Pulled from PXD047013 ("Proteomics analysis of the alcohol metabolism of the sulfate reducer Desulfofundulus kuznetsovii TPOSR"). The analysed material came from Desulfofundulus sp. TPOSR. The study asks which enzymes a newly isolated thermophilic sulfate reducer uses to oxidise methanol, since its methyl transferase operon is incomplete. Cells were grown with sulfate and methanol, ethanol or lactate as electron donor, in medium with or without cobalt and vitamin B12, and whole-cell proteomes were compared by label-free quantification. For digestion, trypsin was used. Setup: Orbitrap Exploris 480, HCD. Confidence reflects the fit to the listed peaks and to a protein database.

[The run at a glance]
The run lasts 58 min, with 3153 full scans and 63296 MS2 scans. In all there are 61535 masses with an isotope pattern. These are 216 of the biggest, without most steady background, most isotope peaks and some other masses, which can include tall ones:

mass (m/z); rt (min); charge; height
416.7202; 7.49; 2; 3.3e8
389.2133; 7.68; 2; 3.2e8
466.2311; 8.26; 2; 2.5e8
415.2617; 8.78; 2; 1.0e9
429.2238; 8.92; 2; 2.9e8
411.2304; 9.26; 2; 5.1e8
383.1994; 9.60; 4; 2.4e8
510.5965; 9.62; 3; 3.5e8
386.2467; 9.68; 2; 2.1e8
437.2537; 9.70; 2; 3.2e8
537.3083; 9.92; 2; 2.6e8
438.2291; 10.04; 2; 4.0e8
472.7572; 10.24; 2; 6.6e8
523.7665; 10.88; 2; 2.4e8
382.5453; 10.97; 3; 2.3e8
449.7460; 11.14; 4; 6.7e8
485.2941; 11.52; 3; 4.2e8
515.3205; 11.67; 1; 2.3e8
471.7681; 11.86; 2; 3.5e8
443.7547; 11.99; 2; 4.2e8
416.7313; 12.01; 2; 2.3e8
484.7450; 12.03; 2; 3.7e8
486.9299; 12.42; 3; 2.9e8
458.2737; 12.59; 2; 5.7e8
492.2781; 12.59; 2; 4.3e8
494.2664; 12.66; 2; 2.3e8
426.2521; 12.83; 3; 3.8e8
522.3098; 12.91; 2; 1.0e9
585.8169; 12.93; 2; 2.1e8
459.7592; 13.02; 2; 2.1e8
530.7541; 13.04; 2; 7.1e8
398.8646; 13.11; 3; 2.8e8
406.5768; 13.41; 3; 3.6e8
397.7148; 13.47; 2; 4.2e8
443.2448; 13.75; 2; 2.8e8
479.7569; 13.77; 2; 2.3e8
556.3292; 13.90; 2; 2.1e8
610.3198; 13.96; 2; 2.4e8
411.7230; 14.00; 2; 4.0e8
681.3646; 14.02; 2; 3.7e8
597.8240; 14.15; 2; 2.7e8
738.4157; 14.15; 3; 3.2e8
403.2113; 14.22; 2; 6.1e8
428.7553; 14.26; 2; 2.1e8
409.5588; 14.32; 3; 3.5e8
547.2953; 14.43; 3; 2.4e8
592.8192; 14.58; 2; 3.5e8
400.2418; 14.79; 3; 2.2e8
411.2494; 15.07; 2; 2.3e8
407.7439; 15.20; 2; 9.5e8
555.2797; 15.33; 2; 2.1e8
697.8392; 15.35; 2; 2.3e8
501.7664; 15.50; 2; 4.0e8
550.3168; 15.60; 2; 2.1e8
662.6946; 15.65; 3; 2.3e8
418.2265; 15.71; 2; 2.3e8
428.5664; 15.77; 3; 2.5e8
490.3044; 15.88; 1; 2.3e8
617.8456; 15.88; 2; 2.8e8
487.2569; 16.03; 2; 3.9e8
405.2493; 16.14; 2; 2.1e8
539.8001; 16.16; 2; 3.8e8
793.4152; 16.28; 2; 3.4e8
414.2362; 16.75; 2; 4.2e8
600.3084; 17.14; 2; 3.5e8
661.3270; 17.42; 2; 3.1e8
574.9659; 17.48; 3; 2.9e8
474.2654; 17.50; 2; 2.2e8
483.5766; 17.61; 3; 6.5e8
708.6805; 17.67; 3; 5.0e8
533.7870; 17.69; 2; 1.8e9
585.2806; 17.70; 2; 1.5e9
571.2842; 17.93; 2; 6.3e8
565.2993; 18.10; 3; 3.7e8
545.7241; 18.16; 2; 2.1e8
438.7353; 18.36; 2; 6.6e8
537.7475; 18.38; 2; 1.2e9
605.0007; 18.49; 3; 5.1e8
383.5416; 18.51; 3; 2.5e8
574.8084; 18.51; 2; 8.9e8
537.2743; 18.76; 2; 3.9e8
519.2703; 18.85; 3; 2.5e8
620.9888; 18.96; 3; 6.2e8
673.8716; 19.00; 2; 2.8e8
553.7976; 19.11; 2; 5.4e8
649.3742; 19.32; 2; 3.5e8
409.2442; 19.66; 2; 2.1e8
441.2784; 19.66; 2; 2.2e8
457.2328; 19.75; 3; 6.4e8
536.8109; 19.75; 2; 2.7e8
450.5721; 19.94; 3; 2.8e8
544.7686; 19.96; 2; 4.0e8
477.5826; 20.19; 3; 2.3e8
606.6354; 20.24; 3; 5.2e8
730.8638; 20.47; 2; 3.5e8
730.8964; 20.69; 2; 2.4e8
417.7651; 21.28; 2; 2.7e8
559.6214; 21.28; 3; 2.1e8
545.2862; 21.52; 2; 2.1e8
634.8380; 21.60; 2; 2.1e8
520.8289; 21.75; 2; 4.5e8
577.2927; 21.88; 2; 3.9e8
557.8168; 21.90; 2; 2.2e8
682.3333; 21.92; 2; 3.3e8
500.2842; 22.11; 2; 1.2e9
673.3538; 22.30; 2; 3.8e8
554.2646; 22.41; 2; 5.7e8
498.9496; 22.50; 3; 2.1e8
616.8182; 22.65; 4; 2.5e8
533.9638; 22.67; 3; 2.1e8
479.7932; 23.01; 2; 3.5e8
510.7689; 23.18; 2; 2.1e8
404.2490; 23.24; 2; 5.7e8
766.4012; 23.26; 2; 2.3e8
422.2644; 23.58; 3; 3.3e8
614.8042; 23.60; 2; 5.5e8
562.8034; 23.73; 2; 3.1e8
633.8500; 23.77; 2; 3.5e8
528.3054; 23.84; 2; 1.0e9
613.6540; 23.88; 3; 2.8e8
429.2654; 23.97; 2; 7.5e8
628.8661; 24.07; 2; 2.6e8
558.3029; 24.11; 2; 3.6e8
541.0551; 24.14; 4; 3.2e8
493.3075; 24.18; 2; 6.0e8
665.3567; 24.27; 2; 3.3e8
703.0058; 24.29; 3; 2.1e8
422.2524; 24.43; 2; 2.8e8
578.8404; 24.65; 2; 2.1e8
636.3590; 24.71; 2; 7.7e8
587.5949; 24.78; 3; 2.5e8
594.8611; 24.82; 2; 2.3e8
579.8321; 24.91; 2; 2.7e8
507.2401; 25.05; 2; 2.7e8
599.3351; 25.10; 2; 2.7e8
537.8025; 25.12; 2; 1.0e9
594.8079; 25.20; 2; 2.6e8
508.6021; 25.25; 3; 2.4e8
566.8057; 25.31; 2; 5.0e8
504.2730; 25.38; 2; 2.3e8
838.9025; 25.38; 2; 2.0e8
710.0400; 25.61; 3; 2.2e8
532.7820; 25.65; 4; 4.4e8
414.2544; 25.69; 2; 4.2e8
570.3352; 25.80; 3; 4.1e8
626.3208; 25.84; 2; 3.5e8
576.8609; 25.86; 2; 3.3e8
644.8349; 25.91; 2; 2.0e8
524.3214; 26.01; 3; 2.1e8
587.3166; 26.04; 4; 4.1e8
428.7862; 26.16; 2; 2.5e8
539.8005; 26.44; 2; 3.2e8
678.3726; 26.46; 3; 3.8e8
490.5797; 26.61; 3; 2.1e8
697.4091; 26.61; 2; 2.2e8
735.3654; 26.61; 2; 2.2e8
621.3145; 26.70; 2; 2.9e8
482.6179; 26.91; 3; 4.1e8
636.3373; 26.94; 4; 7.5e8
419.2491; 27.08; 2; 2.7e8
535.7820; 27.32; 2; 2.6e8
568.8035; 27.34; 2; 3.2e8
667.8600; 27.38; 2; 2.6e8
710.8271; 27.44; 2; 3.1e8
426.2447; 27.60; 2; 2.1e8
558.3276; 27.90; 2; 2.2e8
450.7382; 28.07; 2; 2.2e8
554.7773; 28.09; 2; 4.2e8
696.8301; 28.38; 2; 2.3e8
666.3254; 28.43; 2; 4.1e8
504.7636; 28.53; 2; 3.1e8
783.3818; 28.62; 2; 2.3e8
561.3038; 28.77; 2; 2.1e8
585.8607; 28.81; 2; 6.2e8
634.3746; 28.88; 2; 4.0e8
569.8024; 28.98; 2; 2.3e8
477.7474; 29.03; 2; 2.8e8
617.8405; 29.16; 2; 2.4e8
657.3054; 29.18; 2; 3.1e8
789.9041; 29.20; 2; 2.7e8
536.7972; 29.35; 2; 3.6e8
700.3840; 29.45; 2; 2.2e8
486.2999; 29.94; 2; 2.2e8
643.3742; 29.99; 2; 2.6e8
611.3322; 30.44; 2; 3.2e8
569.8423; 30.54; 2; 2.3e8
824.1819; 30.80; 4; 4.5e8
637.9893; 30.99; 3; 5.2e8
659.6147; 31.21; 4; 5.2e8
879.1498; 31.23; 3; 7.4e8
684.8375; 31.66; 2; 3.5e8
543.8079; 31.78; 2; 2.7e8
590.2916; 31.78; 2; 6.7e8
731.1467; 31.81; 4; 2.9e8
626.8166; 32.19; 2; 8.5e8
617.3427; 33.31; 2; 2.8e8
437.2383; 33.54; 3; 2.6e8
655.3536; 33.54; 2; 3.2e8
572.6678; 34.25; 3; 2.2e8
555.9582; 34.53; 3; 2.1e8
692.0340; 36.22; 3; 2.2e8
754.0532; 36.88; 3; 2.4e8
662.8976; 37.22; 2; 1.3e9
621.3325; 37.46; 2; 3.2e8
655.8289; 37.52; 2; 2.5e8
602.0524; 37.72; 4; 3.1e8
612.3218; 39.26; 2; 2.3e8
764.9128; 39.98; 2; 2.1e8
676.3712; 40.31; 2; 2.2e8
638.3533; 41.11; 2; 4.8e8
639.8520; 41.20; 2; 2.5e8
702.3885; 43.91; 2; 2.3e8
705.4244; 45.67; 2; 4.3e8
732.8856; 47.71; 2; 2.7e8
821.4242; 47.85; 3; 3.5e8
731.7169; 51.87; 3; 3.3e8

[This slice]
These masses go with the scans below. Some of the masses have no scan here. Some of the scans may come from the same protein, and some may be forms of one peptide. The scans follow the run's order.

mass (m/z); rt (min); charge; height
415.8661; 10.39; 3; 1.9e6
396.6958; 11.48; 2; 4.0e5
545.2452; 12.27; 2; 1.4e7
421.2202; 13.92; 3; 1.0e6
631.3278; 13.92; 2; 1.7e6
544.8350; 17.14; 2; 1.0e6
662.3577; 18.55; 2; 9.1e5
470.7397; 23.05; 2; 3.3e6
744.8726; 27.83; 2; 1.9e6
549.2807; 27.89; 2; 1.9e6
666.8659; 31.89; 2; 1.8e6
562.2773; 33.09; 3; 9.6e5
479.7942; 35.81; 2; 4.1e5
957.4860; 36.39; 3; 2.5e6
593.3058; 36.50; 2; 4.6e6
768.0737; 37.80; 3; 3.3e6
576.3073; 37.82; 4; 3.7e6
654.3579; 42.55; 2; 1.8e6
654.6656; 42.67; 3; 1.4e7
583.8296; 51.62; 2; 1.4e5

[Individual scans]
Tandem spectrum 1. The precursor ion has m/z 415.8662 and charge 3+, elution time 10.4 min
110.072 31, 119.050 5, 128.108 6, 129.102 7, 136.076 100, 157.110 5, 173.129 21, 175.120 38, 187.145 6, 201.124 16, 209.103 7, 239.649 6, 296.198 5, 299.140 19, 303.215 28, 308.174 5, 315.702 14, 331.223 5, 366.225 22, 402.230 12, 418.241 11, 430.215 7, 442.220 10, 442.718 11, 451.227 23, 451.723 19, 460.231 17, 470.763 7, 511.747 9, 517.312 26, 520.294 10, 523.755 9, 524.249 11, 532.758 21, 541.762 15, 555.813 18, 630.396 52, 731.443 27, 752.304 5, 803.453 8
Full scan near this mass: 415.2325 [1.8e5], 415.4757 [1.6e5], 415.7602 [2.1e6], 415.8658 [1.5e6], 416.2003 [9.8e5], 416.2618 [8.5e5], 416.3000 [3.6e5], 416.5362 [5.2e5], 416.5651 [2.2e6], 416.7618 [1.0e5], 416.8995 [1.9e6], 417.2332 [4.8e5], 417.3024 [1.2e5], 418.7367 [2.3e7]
Assignment: YYAMDRDRR [65%]
Marked peaks:
110.072 31 = ?, 119.050 5 = ?, 128.108 6 = ?, 129.102 7 = ?, 136.076 100 = immonium Y, 157.110 5 = y1-H2O+, 173.129 21 = ?, 175.120 38 = y1+, 187.145 6 = ?, 201.124 16 = ?, 209.103 7 = ?, 239.649 6 = ?, 296.198 5 = ?, 299.140 19 = a2+, 303.215 28 = ?, 308.174 5 = ?, 315.702 14 = ?, 331.223 5 = y2+, 366.225 22 = ?, 402.230 12 = ?, 418.241 11 = ?, 430.215 7 = ?, 442.220 10 = ?, 442.718 11 = ?, 451.227 23 = y7-H2O++, 451.723 19 = y7-NH3++, 460.231 17 = y7++, 470.763 7 = ?, 511.747 9 = ?, 517.312 26 = ?, 520.294 10 = ?, 523.755 9 = ?, 524.249 11 = ?, 532.758 21 = y8-H2O++, 541.762 15 = y8++, 555.813 18 = ?, 630.396 52 = ?, 731.443 27 = ?, 752.304 5 = ?, 803.453 8 = ?

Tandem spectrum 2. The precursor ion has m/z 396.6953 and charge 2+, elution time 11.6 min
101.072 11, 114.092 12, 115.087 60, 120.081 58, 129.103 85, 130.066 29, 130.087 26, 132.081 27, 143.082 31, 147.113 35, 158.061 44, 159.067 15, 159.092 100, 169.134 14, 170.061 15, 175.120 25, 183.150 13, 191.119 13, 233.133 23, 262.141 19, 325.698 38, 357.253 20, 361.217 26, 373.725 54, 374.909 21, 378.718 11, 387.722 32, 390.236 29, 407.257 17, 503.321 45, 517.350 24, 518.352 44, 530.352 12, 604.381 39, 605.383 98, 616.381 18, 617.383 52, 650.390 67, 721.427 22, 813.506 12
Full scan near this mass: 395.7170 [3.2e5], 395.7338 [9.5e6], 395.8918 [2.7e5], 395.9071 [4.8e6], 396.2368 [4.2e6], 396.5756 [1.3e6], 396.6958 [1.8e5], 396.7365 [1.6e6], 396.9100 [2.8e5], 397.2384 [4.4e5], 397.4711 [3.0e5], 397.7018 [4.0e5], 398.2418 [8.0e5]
Assignment: no reliable match

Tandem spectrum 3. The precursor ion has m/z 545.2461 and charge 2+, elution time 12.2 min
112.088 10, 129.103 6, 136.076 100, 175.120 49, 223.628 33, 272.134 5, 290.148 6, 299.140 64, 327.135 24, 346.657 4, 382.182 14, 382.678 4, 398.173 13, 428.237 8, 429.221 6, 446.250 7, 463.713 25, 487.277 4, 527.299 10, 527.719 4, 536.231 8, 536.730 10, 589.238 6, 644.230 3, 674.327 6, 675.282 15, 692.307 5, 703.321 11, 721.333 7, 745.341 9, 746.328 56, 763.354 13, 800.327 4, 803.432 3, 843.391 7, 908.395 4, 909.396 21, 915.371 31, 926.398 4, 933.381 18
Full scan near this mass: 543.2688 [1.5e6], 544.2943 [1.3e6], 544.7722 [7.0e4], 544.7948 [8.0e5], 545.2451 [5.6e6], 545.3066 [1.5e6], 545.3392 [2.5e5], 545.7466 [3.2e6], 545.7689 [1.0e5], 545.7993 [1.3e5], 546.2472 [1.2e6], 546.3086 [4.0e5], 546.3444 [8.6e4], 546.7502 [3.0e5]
Assignment: YYAMDRDR [99%]
Marked peaks:
112.088 10 = immonium R-NH3, 129.103 6 = ?, 136.076 100 = immonium Y, 175.120 49 = y1+, 223.628 33 = ?, 272.134 5 = y2-H2O+, 290.148 6 = y2+, 299.140 64 = a2+, 327.135 24 = b2+, 346.657 4 = y5++, 382.182 14 = y6++, 382.678 4 = ?, 398.173 13 = b3+, 428.237 8 = y3-H2O+, 429.221 6 = y3-NH3+, 446.250 7 = y3+, 463.713 25 = y7++, 487.277 4 = ?, 527.299 10 = ?, 527.719 4 = ?, 536.231 8 = p-H2O++, 536.730 10 = p-NH3++, 589.238 6 = ?, 644.230 3 = b5+, 674.327 6 = ?, 675.282 15 = y5-NH3+, 692.307 5 = y5+, 703.321 11 = ?, 721.333 7 = ?, 745.341 9 = y6-H2O+, 746.328 56 = y6-NH3+, 763.354 13 = y6+, 800.327 4 = b6+, 803.432 3 = ?, 843.391 7 = ?, 908.395 4 = y7-H2O+, 909.396 21 = y7-NH3+, 915.371 31 = b7+, 926.398 4 = ?, 933.381 18 = ?

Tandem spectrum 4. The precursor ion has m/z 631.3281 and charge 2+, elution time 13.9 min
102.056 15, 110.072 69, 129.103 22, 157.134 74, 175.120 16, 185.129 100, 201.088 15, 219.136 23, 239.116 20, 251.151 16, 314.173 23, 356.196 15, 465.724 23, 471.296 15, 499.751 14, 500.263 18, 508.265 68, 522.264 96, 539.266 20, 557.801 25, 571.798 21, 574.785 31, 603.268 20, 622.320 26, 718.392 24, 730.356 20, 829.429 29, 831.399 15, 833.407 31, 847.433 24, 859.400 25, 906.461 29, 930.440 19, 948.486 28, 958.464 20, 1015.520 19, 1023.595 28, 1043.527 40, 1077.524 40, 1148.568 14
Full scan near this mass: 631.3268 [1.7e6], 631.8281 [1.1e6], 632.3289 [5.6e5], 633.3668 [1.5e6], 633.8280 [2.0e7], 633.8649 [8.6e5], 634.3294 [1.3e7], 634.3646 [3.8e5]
Assignment: LAETEKYAHVT [99%]
Marked peaks:
102.056 15 = y1-H2O+, 110.072 69 = immonium H, 129.103 22 = ?, 157.134 74 = a2+, 175.120 16 = ?, 185.129 100 = b2+, 201.088 15 = int(AE), 219.136 23 = y2+, 239.116 20 = ?, 251.151 16 = ?, 314.173 23 = b3+, 356.196 15 = y3+, 465.724 23 = ?, 471.296 15 = ?, 499.751 14 = ?, 500.263 18 = int(KYAH), 508.265 68 = ?, 522.264 96 = b9++, 539.266 20 = y9++, 557.801 25 = ?, 571.798 21 = b10++, 574.785 31 = y10++, 603.268 20 = ?, 622.320 26 = p-H2O++, 718.392 24 = y6+, 730.356 20 = ?, 829.429 29 = y7-H2O+, 831.399 15 = ?, 833.407 31 = ?, 847.433 24 = y7+, 859.400 25 = ?, 906.461 29 = b8+, 930.440 19 = ?, 948.486 28 = y8+, 958.464 20 = ?, 1015.520 19 = a9+, 1023.595 28 = ?, 1043.527 40 = b9+, 1077.524 40 = y9+, 1148.568 14 = y10+

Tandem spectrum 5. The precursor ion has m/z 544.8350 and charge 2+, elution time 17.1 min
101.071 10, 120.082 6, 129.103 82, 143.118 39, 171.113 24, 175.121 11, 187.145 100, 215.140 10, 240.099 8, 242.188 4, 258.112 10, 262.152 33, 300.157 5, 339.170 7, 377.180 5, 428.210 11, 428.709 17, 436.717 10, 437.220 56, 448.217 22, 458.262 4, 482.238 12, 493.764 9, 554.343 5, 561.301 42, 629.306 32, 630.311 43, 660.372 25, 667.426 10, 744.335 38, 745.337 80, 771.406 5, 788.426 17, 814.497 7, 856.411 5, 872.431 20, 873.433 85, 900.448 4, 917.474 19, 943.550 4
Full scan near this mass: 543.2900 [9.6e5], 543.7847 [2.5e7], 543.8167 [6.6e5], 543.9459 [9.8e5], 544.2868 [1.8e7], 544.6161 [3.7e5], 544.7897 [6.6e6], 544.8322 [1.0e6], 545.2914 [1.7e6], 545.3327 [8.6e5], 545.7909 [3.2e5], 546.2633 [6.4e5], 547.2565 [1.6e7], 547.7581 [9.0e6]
Assignment: not identified
A peptide near this m/z would explain some peaks: TIKDFGSYR (2+), giving 215.140 [b2+], 458.262 [b4+], 482.238 [y4+], 629.306 [y5+], 744.335 [y6+], 872.431 [y7+]

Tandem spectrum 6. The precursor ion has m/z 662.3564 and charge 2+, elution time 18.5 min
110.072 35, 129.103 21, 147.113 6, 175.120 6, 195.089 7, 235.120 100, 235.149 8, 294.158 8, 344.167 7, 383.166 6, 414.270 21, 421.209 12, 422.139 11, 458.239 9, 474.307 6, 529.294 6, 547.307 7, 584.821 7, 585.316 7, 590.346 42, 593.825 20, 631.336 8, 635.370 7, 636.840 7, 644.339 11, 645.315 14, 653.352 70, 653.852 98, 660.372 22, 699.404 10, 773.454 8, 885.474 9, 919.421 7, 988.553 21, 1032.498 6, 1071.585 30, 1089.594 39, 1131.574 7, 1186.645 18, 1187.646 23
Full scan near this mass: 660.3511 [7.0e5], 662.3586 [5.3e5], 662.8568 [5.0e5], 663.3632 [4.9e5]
Assignment: HPTNTLGEVISR [99%]
Marked peaks:
110.072 35 = immonium H, 129.103 21 = ?, 147.113 6 = ?, 175.120 6 = y1+, 195.089 7 = ?, 235.120 100 = b2+, 235.149 8 = ?, 294.158 8 = ?, 344.167 7 = ?, 383.166 6 = ?, 414.270 21 = ?, 421.209 12 = ?, 422.139 11 = ?, 458.239 9 = ?, 474.307 6 = y4+, 529.294 6 = ?, 547.307 7 = ?, 584.821 7 = y11-H2O++, 585.316 7 = y11-NH3++, 590.346 42 = ?, 593.825 20 = y11++, 631.336 8 = ?, 635.370 7 = ?, 636.840 7 = ?, 644.339 11 = ?, 645.315 14 = ?, 653.352 70 = p-H2O++, 653.852 98 = p-NH3++, 660.372 22 = y6+, 699.404 10 = ?, 773.454 8 = y7+, 885.474 9 = ?, 919.421 7 = ?, 988.553 21 = y9+, 1032.498 6 = ?, 1071.585 30 = y10-H2O+, 1089.594 39 = y10+, 1131.574 7 = b11-H2O+, 1186.645 18 = y11+, 1187.646 23 = y11+ 13C

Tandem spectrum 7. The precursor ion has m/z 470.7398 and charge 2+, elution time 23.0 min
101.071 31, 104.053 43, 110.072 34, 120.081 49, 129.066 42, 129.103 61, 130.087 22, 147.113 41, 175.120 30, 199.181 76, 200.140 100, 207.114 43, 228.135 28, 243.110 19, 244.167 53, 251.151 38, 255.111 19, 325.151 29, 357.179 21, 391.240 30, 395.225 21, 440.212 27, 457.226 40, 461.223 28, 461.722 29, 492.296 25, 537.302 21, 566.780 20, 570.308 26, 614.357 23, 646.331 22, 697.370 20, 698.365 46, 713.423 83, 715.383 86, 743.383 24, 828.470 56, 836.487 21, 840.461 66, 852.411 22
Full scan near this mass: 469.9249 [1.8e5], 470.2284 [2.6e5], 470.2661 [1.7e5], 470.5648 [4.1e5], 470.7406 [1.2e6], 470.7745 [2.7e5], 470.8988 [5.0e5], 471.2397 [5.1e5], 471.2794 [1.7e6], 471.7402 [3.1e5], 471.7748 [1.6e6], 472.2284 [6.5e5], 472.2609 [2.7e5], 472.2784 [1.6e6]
Assignment: AGNGALHLMG [80%]
Marked peaks:
101.071 31 = a2+, 104.053 43 = immonium M, 110.072 34 = immonium H, 120.081 49 = ?, 129.066 42 = b2+, 129.103 61 = ?, 130.087 22 = ?, 147.113 41 = ?, 175.120 30 = ?, 199.181 76 = ?, 200.140 100 = ?, 207.114 43 = ?, 228.135 28 = ?, 243.110 19 = b3+, 244.167 53 = ?, 251.151 38 = ?, 255.111 19 = ?, 325.151 29 = ?, 357.179 21 = ?, 391.240 30 = ?, 395.225 21 = ?, 440.212 27 = ?, 457.226 40 = y4+, 461.223 28 = ?, 461.722 29 = ?, 492.296 25 = ?, 537.302 21 = ?, 566.780 20 = ?, 570.308 26 = y5+, 614.357 23 = ?, 646.331 22 = ?, 697.370 20 = ?, 698.365 46 = y7+, 713.423 83 = ?, 715.383 86 = ?, 743.383 24 = ?, 828.470 56 = ?, 836.487 21 = ?, 840.461 66 = ?, 852.411 22 = y9-NH3+

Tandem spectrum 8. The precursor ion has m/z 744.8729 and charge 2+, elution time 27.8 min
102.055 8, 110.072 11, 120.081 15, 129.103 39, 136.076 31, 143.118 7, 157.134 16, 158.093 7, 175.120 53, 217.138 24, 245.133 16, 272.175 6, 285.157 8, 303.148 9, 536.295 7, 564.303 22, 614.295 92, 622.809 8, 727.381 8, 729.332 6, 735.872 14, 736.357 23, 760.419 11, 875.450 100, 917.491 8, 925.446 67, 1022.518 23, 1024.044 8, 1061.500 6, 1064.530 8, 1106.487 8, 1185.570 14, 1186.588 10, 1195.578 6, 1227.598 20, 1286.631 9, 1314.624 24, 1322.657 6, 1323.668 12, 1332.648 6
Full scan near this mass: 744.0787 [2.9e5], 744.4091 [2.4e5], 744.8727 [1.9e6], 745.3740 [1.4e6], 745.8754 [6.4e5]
Assignment: MLYRPVDFYER [99%]
Marked peaks:
102.055 8 = immonium E, 110.072 11 = ?, 120.081 15 = immonium F, 129.103 39 = ?, 136.076 31 = immonium Y, 143.118 7 = ?, 157.134 16 = ?, 158.093 7 = y1-NH3+, 175.120 53 = y1+, 217.138 24 = a2+, 245.133 16 = b2+, 272.175 6 = ?, 285.157 8 = ?, 303.148 9 = ?, 536.295 7 = ?, 564.303 22 = b4+, 614.295 92 = y4+, 622.809 8 = y9++, 727.381 8 = ?, 729.332 6 = ?, 735.872 14 = p-H2O++, 736.357 23 = p-NH3++, 760.419 11 = b6+, 875.450 100 = b7+, 917.491 8 = ?, 925.446 67 = y7+, 1022.518 23 = b8+, 1024.044 8 = ?, 1061.500 6 = ?, 1064.530 8 = y8-NH3+, 1106.487 8 = ?, 1185.570 14 = b9+, 1186.588 10 = ?, 1195.578 6 = ?, 1227.598 20 = ?, 1286.631 9 = a10+, 1314.624 24 = b10+, 1322.657 6 = ?, 1323.668 12 = ?, 1332.648 6 = ?

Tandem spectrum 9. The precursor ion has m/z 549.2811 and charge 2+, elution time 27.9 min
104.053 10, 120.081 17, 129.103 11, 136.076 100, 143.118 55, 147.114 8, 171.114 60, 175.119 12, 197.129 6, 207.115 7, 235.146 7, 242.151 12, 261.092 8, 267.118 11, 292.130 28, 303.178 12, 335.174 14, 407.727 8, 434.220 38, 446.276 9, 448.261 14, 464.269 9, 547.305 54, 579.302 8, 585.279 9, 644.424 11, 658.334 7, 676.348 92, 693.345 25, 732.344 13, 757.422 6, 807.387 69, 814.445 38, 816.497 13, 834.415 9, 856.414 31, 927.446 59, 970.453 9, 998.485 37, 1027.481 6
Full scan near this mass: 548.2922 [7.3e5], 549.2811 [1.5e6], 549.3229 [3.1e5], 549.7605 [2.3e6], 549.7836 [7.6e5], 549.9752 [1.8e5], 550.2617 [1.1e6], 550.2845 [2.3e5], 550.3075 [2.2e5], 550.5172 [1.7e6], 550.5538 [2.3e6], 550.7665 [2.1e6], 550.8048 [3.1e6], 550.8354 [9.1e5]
Assignment: VAAYNMLGMK [99%]
Marked peaks:
104.053 10 = immonium M, 120.081 17 = ?, 129.103 11 = y1-H2O+, 136.076 100 = immonium Y, 143.118 55 = a2+, 147.114 8 = y1+, 171.114 60 = b2+, 175.119 12 = ?, 197.129 6 = ?, 207.115 7 = ?, 235.146 7 = ?, 242.151 12 = b3+, 261.092 8 = ?, 267.118 11 = ?, 292.130 28 = ?, 303.178 12 = ?, 335.174 14 = y3+, 407.727 8 = ?, 434.220 38 = ?, 446.276 9 = ?, 448.261 14 = y4+, 464.269 9 = ?, 547.305 54 = ?, 579.302 8 = y5+, 585.279 9 = ?, 644.424 11 = ?, 658.334 7 = ?, 676.348 92 = ?, 693.345 25 = y6+, 732.344 13 = ?, 757.422 6 = ?, 807.387 69 = ?, 814.445 38 = ?, 816.497 13 = ?, 834.415 9 = ?, 856.414 31 = y7+, 927.446 59 = y8+, 970.453 9 = ?, 998.485 37 = y9+, 1027.481 6 = ?

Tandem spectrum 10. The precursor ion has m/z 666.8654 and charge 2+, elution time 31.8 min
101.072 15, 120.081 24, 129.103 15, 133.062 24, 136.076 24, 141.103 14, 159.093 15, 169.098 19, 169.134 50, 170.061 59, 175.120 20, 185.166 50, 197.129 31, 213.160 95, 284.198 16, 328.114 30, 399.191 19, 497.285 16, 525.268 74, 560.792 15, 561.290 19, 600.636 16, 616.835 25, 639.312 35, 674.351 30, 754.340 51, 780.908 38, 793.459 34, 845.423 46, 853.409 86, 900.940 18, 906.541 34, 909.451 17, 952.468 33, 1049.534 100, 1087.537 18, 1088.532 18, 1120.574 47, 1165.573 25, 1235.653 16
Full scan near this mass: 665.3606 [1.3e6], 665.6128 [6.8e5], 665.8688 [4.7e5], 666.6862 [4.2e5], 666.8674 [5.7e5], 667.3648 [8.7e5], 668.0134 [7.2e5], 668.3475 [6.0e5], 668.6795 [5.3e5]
Assignment: VLAPVVDEFTSR [99%]
Marked peaks:
101.072 15 = ?, 120.081 24 = immonium F, 129.103 15 = ?, 133.062 24 = ?, 136.076 24 = ?, 141.103 14 = int(AP-CO), 159.093 15 = ?, 169.098 19 = int(AP), 169.134 50 = int(PV-CO), 170.061 59 = ?, 175.120 20 = y1+, 185.166 50 = a2+, 197.129 31 = int(PV), 213.160 95 = b2+, 284.198 16 = b3+, 328.114 30 = ?, 399.191 19 = ?, 497.285 16 = ?, 525.268 74 = y9++, 560.792 15 = y10++, 561.290 19 = y10++ 13C, 600.636 16 = ?, 616.835 25 = ?, 639.312 35 = y5+, 674.351 30 = ?, 754.340 51 = y6+, 780.908 38 = ?, 793.459 34 = ?, 845.423 46 = ?, 853.409 86 = y7+, 900.940 18 = ?, 906.541 34 = ?, 909.451 17 = ?, 952.468 33 = y8+, 1049.534 100 = y9+, 1087.537 18 = ?, 1088.532 18 = ?, 1120.574 47 = y10+, 1165.573 25 = ?, 1235.653 16 = ?

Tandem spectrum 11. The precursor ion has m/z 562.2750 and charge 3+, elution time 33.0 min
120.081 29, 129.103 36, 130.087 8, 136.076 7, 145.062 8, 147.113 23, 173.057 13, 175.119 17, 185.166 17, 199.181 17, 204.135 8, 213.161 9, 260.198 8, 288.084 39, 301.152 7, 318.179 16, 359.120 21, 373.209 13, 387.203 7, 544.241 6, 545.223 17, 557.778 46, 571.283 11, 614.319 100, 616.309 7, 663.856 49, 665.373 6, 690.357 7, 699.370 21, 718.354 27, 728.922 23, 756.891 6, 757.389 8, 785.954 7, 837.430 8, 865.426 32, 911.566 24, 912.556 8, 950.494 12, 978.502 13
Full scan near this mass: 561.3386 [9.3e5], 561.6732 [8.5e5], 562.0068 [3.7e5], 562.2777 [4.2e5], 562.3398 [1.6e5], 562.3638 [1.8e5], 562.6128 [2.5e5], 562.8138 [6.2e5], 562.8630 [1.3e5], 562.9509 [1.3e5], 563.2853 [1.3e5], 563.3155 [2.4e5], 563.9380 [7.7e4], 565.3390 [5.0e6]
Assignment: DGDAVIFYNFRPDR [99%]
Marked peaks:
120.081 29 = immonium F, 129.103 36 = ?, 130.087 8 = ?, 136.076 7 = immonium Y, 145.062 8 = a2+, 147.113 23 = ?, 173.057 13 = b2+, 175.119 17 = y1+, 185.166 17 = int(VI-CO), 199.181 17 = ?, 204.135 8 = ?, 213.161 9 = int(VI), 260.198 8 = ?, 288.084 39 = b3+, 301.152 7 = ?, 318.179 16 = ?, 359.120 21 = b4+, 373.209 13 = ?, 387.203 7 = y3+, 544.241 6 = ?, 545.223 17 = ?, 557.778 46 = y8++, 571.283 11 = b6+, 614.319 100 = y9++, 616.309 7 = ?, 663.856 49 = y10++, 665.373 6 = ?, 690.357 7 = y5+, 699.370 21 = y11++, 718.354 27 = b7+, 728.922 23 = ?, 756.891 6 = y12++, 757.389 8 = y12++ 13C, 785.954 7 = ?, 837.430 8 = ?, 865.426 32 = ?, 911.566 24 = ?, 912.556 8 = ?, 950.494 12 = ?, 978.502 13 = ?

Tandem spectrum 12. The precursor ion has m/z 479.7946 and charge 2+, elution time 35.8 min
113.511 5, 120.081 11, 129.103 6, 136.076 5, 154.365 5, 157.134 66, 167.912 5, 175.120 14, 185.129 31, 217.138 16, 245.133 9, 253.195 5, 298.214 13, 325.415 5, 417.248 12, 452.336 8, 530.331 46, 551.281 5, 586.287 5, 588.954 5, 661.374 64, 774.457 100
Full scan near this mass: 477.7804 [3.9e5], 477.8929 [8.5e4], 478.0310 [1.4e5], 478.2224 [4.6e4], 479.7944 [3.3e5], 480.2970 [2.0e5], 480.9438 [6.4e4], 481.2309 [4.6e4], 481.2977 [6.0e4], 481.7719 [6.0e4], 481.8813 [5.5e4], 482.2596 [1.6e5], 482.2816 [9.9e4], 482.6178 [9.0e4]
Assignment: AILMLLER [99%]
Marked peaks:
113.511 5 = ?, 120.081 11 = ?, 129.103 6 = ?, 136.076 5 = ?, 154.365 5 = ?, 157.134 66 = a2+, 167.912 5 = ?, 175.120 14 = y1+, 185.129 31 = b2+, 217.138 16 = int(LM-CO), 245.133 9 = int(LM), 253.195 5 = ?, 298.214 13 = b3+, 325.415 5 = ?, 417.248 12 = y3+, 452.336 8 = ?, 530.331 46 = y4+, 551.281 5 = ?, 586.287 5 = ?, 588.954 5 = ?, 661.374 64 = y5+, 774.457 100 = y6+

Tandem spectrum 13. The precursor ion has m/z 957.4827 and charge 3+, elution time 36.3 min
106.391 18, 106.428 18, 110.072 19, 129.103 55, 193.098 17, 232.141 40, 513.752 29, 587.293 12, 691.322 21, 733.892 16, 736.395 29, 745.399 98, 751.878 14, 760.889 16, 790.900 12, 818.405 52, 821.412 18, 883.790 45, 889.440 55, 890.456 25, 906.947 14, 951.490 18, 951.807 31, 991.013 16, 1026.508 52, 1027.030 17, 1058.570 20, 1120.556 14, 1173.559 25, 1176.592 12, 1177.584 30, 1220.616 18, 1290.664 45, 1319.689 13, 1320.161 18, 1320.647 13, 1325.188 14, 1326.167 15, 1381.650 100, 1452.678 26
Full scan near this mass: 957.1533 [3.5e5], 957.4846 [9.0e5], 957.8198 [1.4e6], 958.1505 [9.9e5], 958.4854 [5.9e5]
Assignment: GYPISGLDRVPPDVMVFHAGTALEDGR selected as M+1 [90%]
Marked peaks:
106.391 18 = ?, 106.428 18 = ?, 110.072 19 = immonium H, 129.103 55 = ?, 193.098 17 = a2+, 232.141 40 = y2+, 513.752 29 = y10++, 587.293 12 = y11++, 691.322 21 = ?, 733.892 16 = b14++, 736.395 29 = ?, 745.399 98 = ?, 751.878 14 = y14++, 760.889 16 = ?, 790.900 12 = b15-NH3++, 818.405 52 = y8+, 821.412 18 = ?, 883.790 45 = y25+++, 889.440 55 = y9+, 890.456 25 = ?, 906.947 14 = ?, 951.490 18 = p-NH3+++, 951.807 31 = ?, 991.013 16 = b18++, 1026.508 52 = y10+, 1027.030 17 = ?, 1058.570 20 = b10+, 1120.556 14 = ?, 1173.559 25 = y11+, 1176.592 12 = y22++, 1177.584 30 = ?, 1220.616 18 = ?, 1290.664 45 = ?, 1319.689 13 = ?, 1320.161 18 = ?, 1320.647 13 = ?, 1325.188 14 = y25++, 1326.167 15 = ?, 1381.650 100 = ?, 1452.678 26 = ?

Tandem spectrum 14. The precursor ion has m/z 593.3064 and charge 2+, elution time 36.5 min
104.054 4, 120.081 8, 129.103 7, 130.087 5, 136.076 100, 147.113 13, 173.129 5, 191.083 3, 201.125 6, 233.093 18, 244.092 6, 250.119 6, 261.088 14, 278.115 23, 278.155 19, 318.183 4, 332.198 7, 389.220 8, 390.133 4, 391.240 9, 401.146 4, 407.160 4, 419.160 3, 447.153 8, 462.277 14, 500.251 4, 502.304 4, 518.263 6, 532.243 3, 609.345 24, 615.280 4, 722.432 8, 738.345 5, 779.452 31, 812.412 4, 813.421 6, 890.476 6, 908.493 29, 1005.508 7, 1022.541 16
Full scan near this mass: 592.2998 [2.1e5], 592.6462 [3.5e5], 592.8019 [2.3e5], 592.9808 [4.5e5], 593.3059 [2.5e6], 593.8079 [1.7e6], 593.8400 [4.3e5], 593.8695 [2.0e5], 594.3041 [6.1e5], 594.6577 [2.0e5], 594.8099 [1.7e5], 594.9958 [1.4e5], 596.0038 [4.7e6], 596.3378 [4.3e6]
Assignment: YNEGLFAIMK [99%]
Marked peaks:
104.054 4 = immonium M, 120.081 8 = immonium F, 129.103 7 = y1-H2O+, 130.087 5 = y1-NH3+, 136.076 100 = immonium Y, 147.113 13 = y1+, 173.129 5 = ?, 191.083 3 = ?, 201.125 6 = ?, 233.093 18 = ?, 244.092 6 = int(NE), 250.119 6 = a2+, 261.088 14 = b2-NH3+, 278.115 23 = b2+, 278.155 19 = y2+, 318.183 4 = int(GLF), 332.198 7 = int(LFA), 389.220 8 = int(GLFA), 390.133 4 = b3-NH3+, 391.240 9 = y3+, 401.146 4 = ?, 407.160 4 = b3+, 419.160 3 = ?, 447.153 8 = b4-NH3+, 462.277 14 = y4+, 500.251 4 = ?, 502.304 4 = ?, 518.263 6 = ?, 532.243 3 = ?, 609.345 24 = y5+, 615.280 4 = ?, 722.432 8 = y6+, 738.345 5 = ?, 779.452 31 = y7+, 812.412 4 = ?, 813.421 6 = ?, 890.476 6 = ?, 908.493 29 = y8+, 1005.508 7 = y9-NH3+, 1022.541 16 = y9+

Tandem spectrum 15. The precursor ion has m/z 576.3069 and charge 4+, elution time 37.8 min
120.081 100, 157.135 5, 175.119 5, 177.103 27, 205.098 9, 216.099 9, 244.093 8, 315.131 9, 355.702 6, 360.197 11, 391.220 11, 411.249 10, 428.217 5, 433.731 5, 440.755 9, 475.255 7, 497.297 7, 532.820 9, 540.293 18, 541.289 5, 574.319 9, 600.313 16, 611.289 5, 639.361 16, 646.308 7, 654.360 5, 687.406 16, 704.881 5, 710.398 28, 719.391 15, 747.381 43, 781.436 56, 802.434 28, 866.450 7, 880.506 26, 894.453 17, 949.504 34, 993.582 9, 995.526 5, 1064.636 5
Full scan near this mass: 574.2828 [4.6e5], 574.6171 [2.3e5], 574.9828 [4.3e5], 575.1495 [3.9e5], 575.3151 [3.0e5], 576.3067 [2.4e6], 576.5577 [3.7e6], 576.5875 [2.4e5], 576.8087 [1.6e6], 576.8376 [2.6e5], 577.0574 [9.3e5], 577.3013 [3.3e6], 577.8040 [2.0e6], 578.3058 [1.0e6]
Assignment: AIRDGSFFTNEALVAAVEHVR [99%]
Marked peaks:
120.081 100 = immonium F, 157.135 5 = a2+, 175.119 5 = y1+, 177.103 27 = ?, 205.098 9 = ?, 216.099 9 = int(TN), 244.093 8 = int(NE), 315.131 9 = int(NEA), 355.702 6 = y6++, 360.197 11 = ?, 391.220 11 = y7++, 411.249 10 = y3+, 428.217 5 = int(NEAL), 433.731 5 = ?, 440.755 9 = y8++, 475.255 7 = ?, 497.297 7 = y9++, 532.820 9 = y10++, 540.293 18 = y4+, 541.289 5 = ?, 574.319 9 = ?, 600.313 16 = b6+, 611.289 5 = b11-NH3++, 639.361 16 = y5+, 646.308 7 = b12-H2O++, 654.360 5 = y12++, 687.406 16 = ?, 704.881 5 = y13++, 710.398 28 = y6+, 719.391 15 = a7+, 747.381 43 = b7+, 781.436 56 = y7+, 802.434 28 = ?, 866.450 7 = ?, 880.506 26 = y8+, 894.453 17 = b8+, 949.504 34 = ?, 993.582 9 = y9+, 995.526 5 = ?, 1064.636 5 = y10+
Likely interfering peptide: GFFDINDVVK (2+), giving 205.098 [b2+], 574.319 [y5+], 687.406 [y6+], 802.434 [y7+], 949.504 [y8+]

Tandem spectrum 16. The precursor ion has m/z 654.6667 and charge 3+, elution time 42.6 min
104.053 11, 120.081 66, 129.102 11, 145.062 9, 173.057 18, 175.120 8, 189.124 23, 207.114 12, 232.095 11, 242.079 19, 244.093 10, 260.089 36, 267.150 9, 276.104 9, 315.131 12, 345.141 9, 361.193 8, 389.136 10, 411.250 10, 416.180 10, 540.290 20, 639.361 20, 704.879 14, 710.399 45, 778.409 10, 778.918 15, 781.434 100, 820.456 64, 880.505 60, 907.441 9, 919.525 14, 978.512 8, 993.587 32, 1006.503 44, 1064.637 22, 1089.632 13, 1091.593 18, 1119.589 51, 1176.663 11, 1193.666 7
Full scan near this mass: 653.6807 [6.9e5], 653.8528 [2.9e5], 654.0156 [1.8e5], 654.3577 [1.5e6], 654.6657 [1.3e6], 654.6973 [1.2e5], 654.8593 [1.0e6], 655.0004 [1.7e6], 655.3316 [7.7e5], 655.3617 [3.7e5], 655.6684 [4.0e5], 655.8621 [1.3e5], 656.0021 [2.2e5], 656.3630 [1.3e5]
Against scan 15, this peptide measures about 340.22 Da lighter. The peaks in common include scan 15's y4+, y5+, y6+, y7+, y8+, y9+, y10+ and y13++. Shifted by that mass: scan 15's b6+ to 260.089 (b3+ here).
Assignment: DGSFFTNEALVAAVEHVR [99%]
Marked peaks:
104.053 11 = ?, 120.081 66 = immonium F, 129.102 11 = ?, 145.062 9 = a2+, 173.057 18 = b2+, 175.120 8 = y1+, 189.124 23 = ?, 207.114 12 = ?, 232.095 11 = a3+, 242.079 19 = b3-H2O+, 244.093 10 = int(NE), 260.089 36 = b3+, 267.150 9 = ?, 276.104 9 = ?, 315.131 12 = int(NEA), 345.141 9 = int(TNE), 361.193 8 = ?, 389.136 10 = ?, 411.250 10 = y3+, 416.180 10 = int(TNEA), 540.290 20 = y4+, 639.361 20 = y5+, 704.879 14 = y13++, 710.399 45 = y6+, 778.409 10 = ?, 778.918 15 = ?, 781.434 100 = y7+, 820.456 64 = ?, 880.505 60 = y8+, 907.441 9 = ?, 919.525 14 = ?, 978.512 8 = ?, 993.587 32 = y9+, 1006.503 44 = ?, 1064.637 22 = y10+, 1089.632 13 = ?, 1091.593 18 = ?, 1119.589 51 = ?, 1176.663 11 = ?, 1193.666 7 = y11+

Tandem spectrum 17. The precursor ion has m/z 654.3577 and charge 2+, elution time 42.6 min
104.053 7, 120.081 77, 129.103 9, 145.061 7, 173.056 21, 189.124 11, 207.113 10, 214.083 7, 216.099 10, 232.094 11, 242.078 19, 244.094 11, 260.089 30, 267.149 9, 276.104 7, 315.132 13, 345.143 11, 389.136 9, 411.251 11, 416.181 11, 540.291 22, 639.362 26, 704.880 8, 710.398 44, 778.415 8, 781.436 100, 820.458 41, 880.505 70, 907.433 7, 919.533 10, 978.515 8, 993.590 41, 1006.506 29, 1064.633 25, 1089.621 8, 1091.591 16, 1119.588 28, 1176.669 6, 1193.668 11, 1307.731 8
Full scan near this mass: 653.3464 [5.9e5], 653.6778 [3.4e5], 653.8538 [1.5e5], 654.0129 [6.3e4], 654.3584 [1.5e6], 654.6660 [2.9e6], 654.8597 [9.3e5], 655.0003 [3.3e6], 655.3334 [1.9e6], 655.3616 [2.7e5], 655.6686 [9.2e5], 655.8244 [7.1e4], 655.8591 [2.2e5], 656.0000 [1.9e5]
Relative to scan 16, this peptide measures about 654.28 Da lighter. Recurring here: scan 16's y4+, y5+, y6+, y7+, y8+, y9+, y10+ and y11+.
Assignment: NEALVAAVEHVR [99%]
Marked peaks:
104.053 7 = ?, 120.081 77 = ?, 129.103 9 = ?, 145.061 7 = ?, 173.056 21 = ?, 189.124 11 = ?, 207.113 10 = ?, 214.083 7 = ?, 216.099 10 = a2+, 232.094 11 = ?, 242.078 19 = ?, 244.094 11 = b2+, 260.089 30 = ?, 267.149 9 = ?, 276.104 7 = ?, 315.132 13 = b3+, 345.143 11 = ?, 389.136 9 = ?, 411.251 11 = y3+, 416.181 11 = ?, 540.291 22 = y4+, 639.362 26 = y5+, 704.880 8 = ?, 710.398 44 = y6+, 778.415 8 = ?, 781.436 100 = y7+, 820.458 41 = ?, 880.505 70 = y8+, 907.433 7 = ?, 919.533 10 = ?, 978.515 8 = ?, 993.590 41 = y9+, 1006.506 29 = ?, 1064.633 25 = y10+, 1089.621 8 = ?, 1091.591 16 = ?, 1119.588 28 = ?, 1176.669 6 = ?, 1193.668 11 = y11+, 1307.731 8 = ?

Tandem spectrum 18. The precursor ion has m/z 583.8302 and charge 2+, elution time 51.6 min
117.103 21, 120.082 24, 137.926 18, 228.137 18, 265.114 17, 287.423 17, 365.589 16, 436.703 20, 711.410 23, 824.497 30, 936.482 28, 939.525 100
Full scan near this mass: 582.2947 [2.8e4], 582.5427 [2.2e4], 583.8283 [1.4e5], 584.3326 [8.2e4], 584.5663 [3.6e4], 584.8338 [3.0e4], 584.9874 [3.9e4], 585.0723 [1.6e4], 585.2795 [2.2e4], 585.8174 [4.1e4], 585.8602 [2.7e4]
Assignment: AVGLDTAGHVVK [60%]
Marked peaks:
117.103 21 = ?, 120.082 24 = ?, 137.926 18 = ?, 228.137 18 = b3+, 265.114 17 = ?, 287.423 17 = ?, 365.589 16 = ?, 436.703 20 = ?, 711.410 23 = y7+, 824.497 30 = ?, 936.482 28 = ?, 939.525 100 = y9+

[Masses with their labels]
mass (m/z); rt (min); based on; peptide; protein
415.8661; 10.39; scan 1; YYAMDRDRR (uncertain); gpmI, if the peptide is right
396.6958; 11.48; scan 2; no label; -
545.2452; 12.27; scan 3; YYAMDRDR; gpmI
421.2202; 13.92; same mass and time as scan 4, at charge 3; LAETEKYAHVT; gpmI
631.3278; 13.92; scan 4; LAETEKYAHVT; gpmI
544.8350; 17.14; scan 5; no label; -
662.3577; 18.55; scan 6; HPTNTLGEVISR; gpmI
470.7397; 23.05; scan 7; AGNGALHLMG (uncertain); gpmI, if the peptide is right
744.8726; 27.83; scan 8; MLYRPVDFYER; Pyridine nucleotide-disulphide oxidoreductase (A0A1M6JL04)
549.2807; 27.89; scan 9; VAAYNMLGMK; Pyridine nucleotide-disulphide oxidoreductase (A0A1M6JL04)
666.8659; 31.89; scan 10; VLAPVVDEFTSR; Pyridine nucleotide-disulphide oxidoreductase (A0A1M6JL04)
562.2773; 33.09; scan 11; DGDAVIFYNFRPDR; gpmI
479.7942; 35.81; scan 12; AILMLLER; L-threonine dehydratase catabolic TdcB (A0A1M6CUN2)
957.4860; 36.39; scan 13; GYPISGLDRVPPDVMVFHAGTALEDGR selected as M+1; purD
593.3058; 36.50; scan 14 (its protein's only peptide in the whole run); YNEGLFAIMK; TIGR02556 family CRISPR-associated protein (A0A6N7ITJ6) (rests on one peptide)
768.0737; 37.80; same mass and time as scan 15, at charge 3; AIRDGSFFTNEALVAAVEHVR; gpmI
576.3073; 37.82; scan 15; AIRDGSFFTNEALVAAVEHVR; gpmI
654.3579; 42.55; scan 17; NEALVAAVEHVR; gpmI
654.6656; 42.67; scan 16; DGSFFTNEALVAAVEHVR; gpmI
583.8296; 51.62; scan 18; AVGLDTAGHVVK (uncertain); Pyridine nucleotide-disulphide oxidoreductase (A0A1M6JL04), if the peptide is right

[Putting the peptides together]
- Scans 3, 4, 6, 11, 15, 16 and 17: 7 peptides of 2,3-bisphosphoglycerate-independent phosphoglycerate mutase (gpmI, A0A1M6C4R3, Desulfofundulus thermosubterraneus). These scans cover residues 87-107, 188-195, 252-265, 312-323 and 331-341 of its 515 residues. Scans 1 and 7 may belong here too.
- Scans 8, 9 and 10: 3 peptides of Pyridine nucleotide-disulphide oxidoreductase (SAMN02745219_02637, A0A1M6JL04, Desulfofundulus thermosubterraneus). These scans cover residues 60-70, 181-192 and 305-314 of its 435 residues. Scan 18 may belong here too.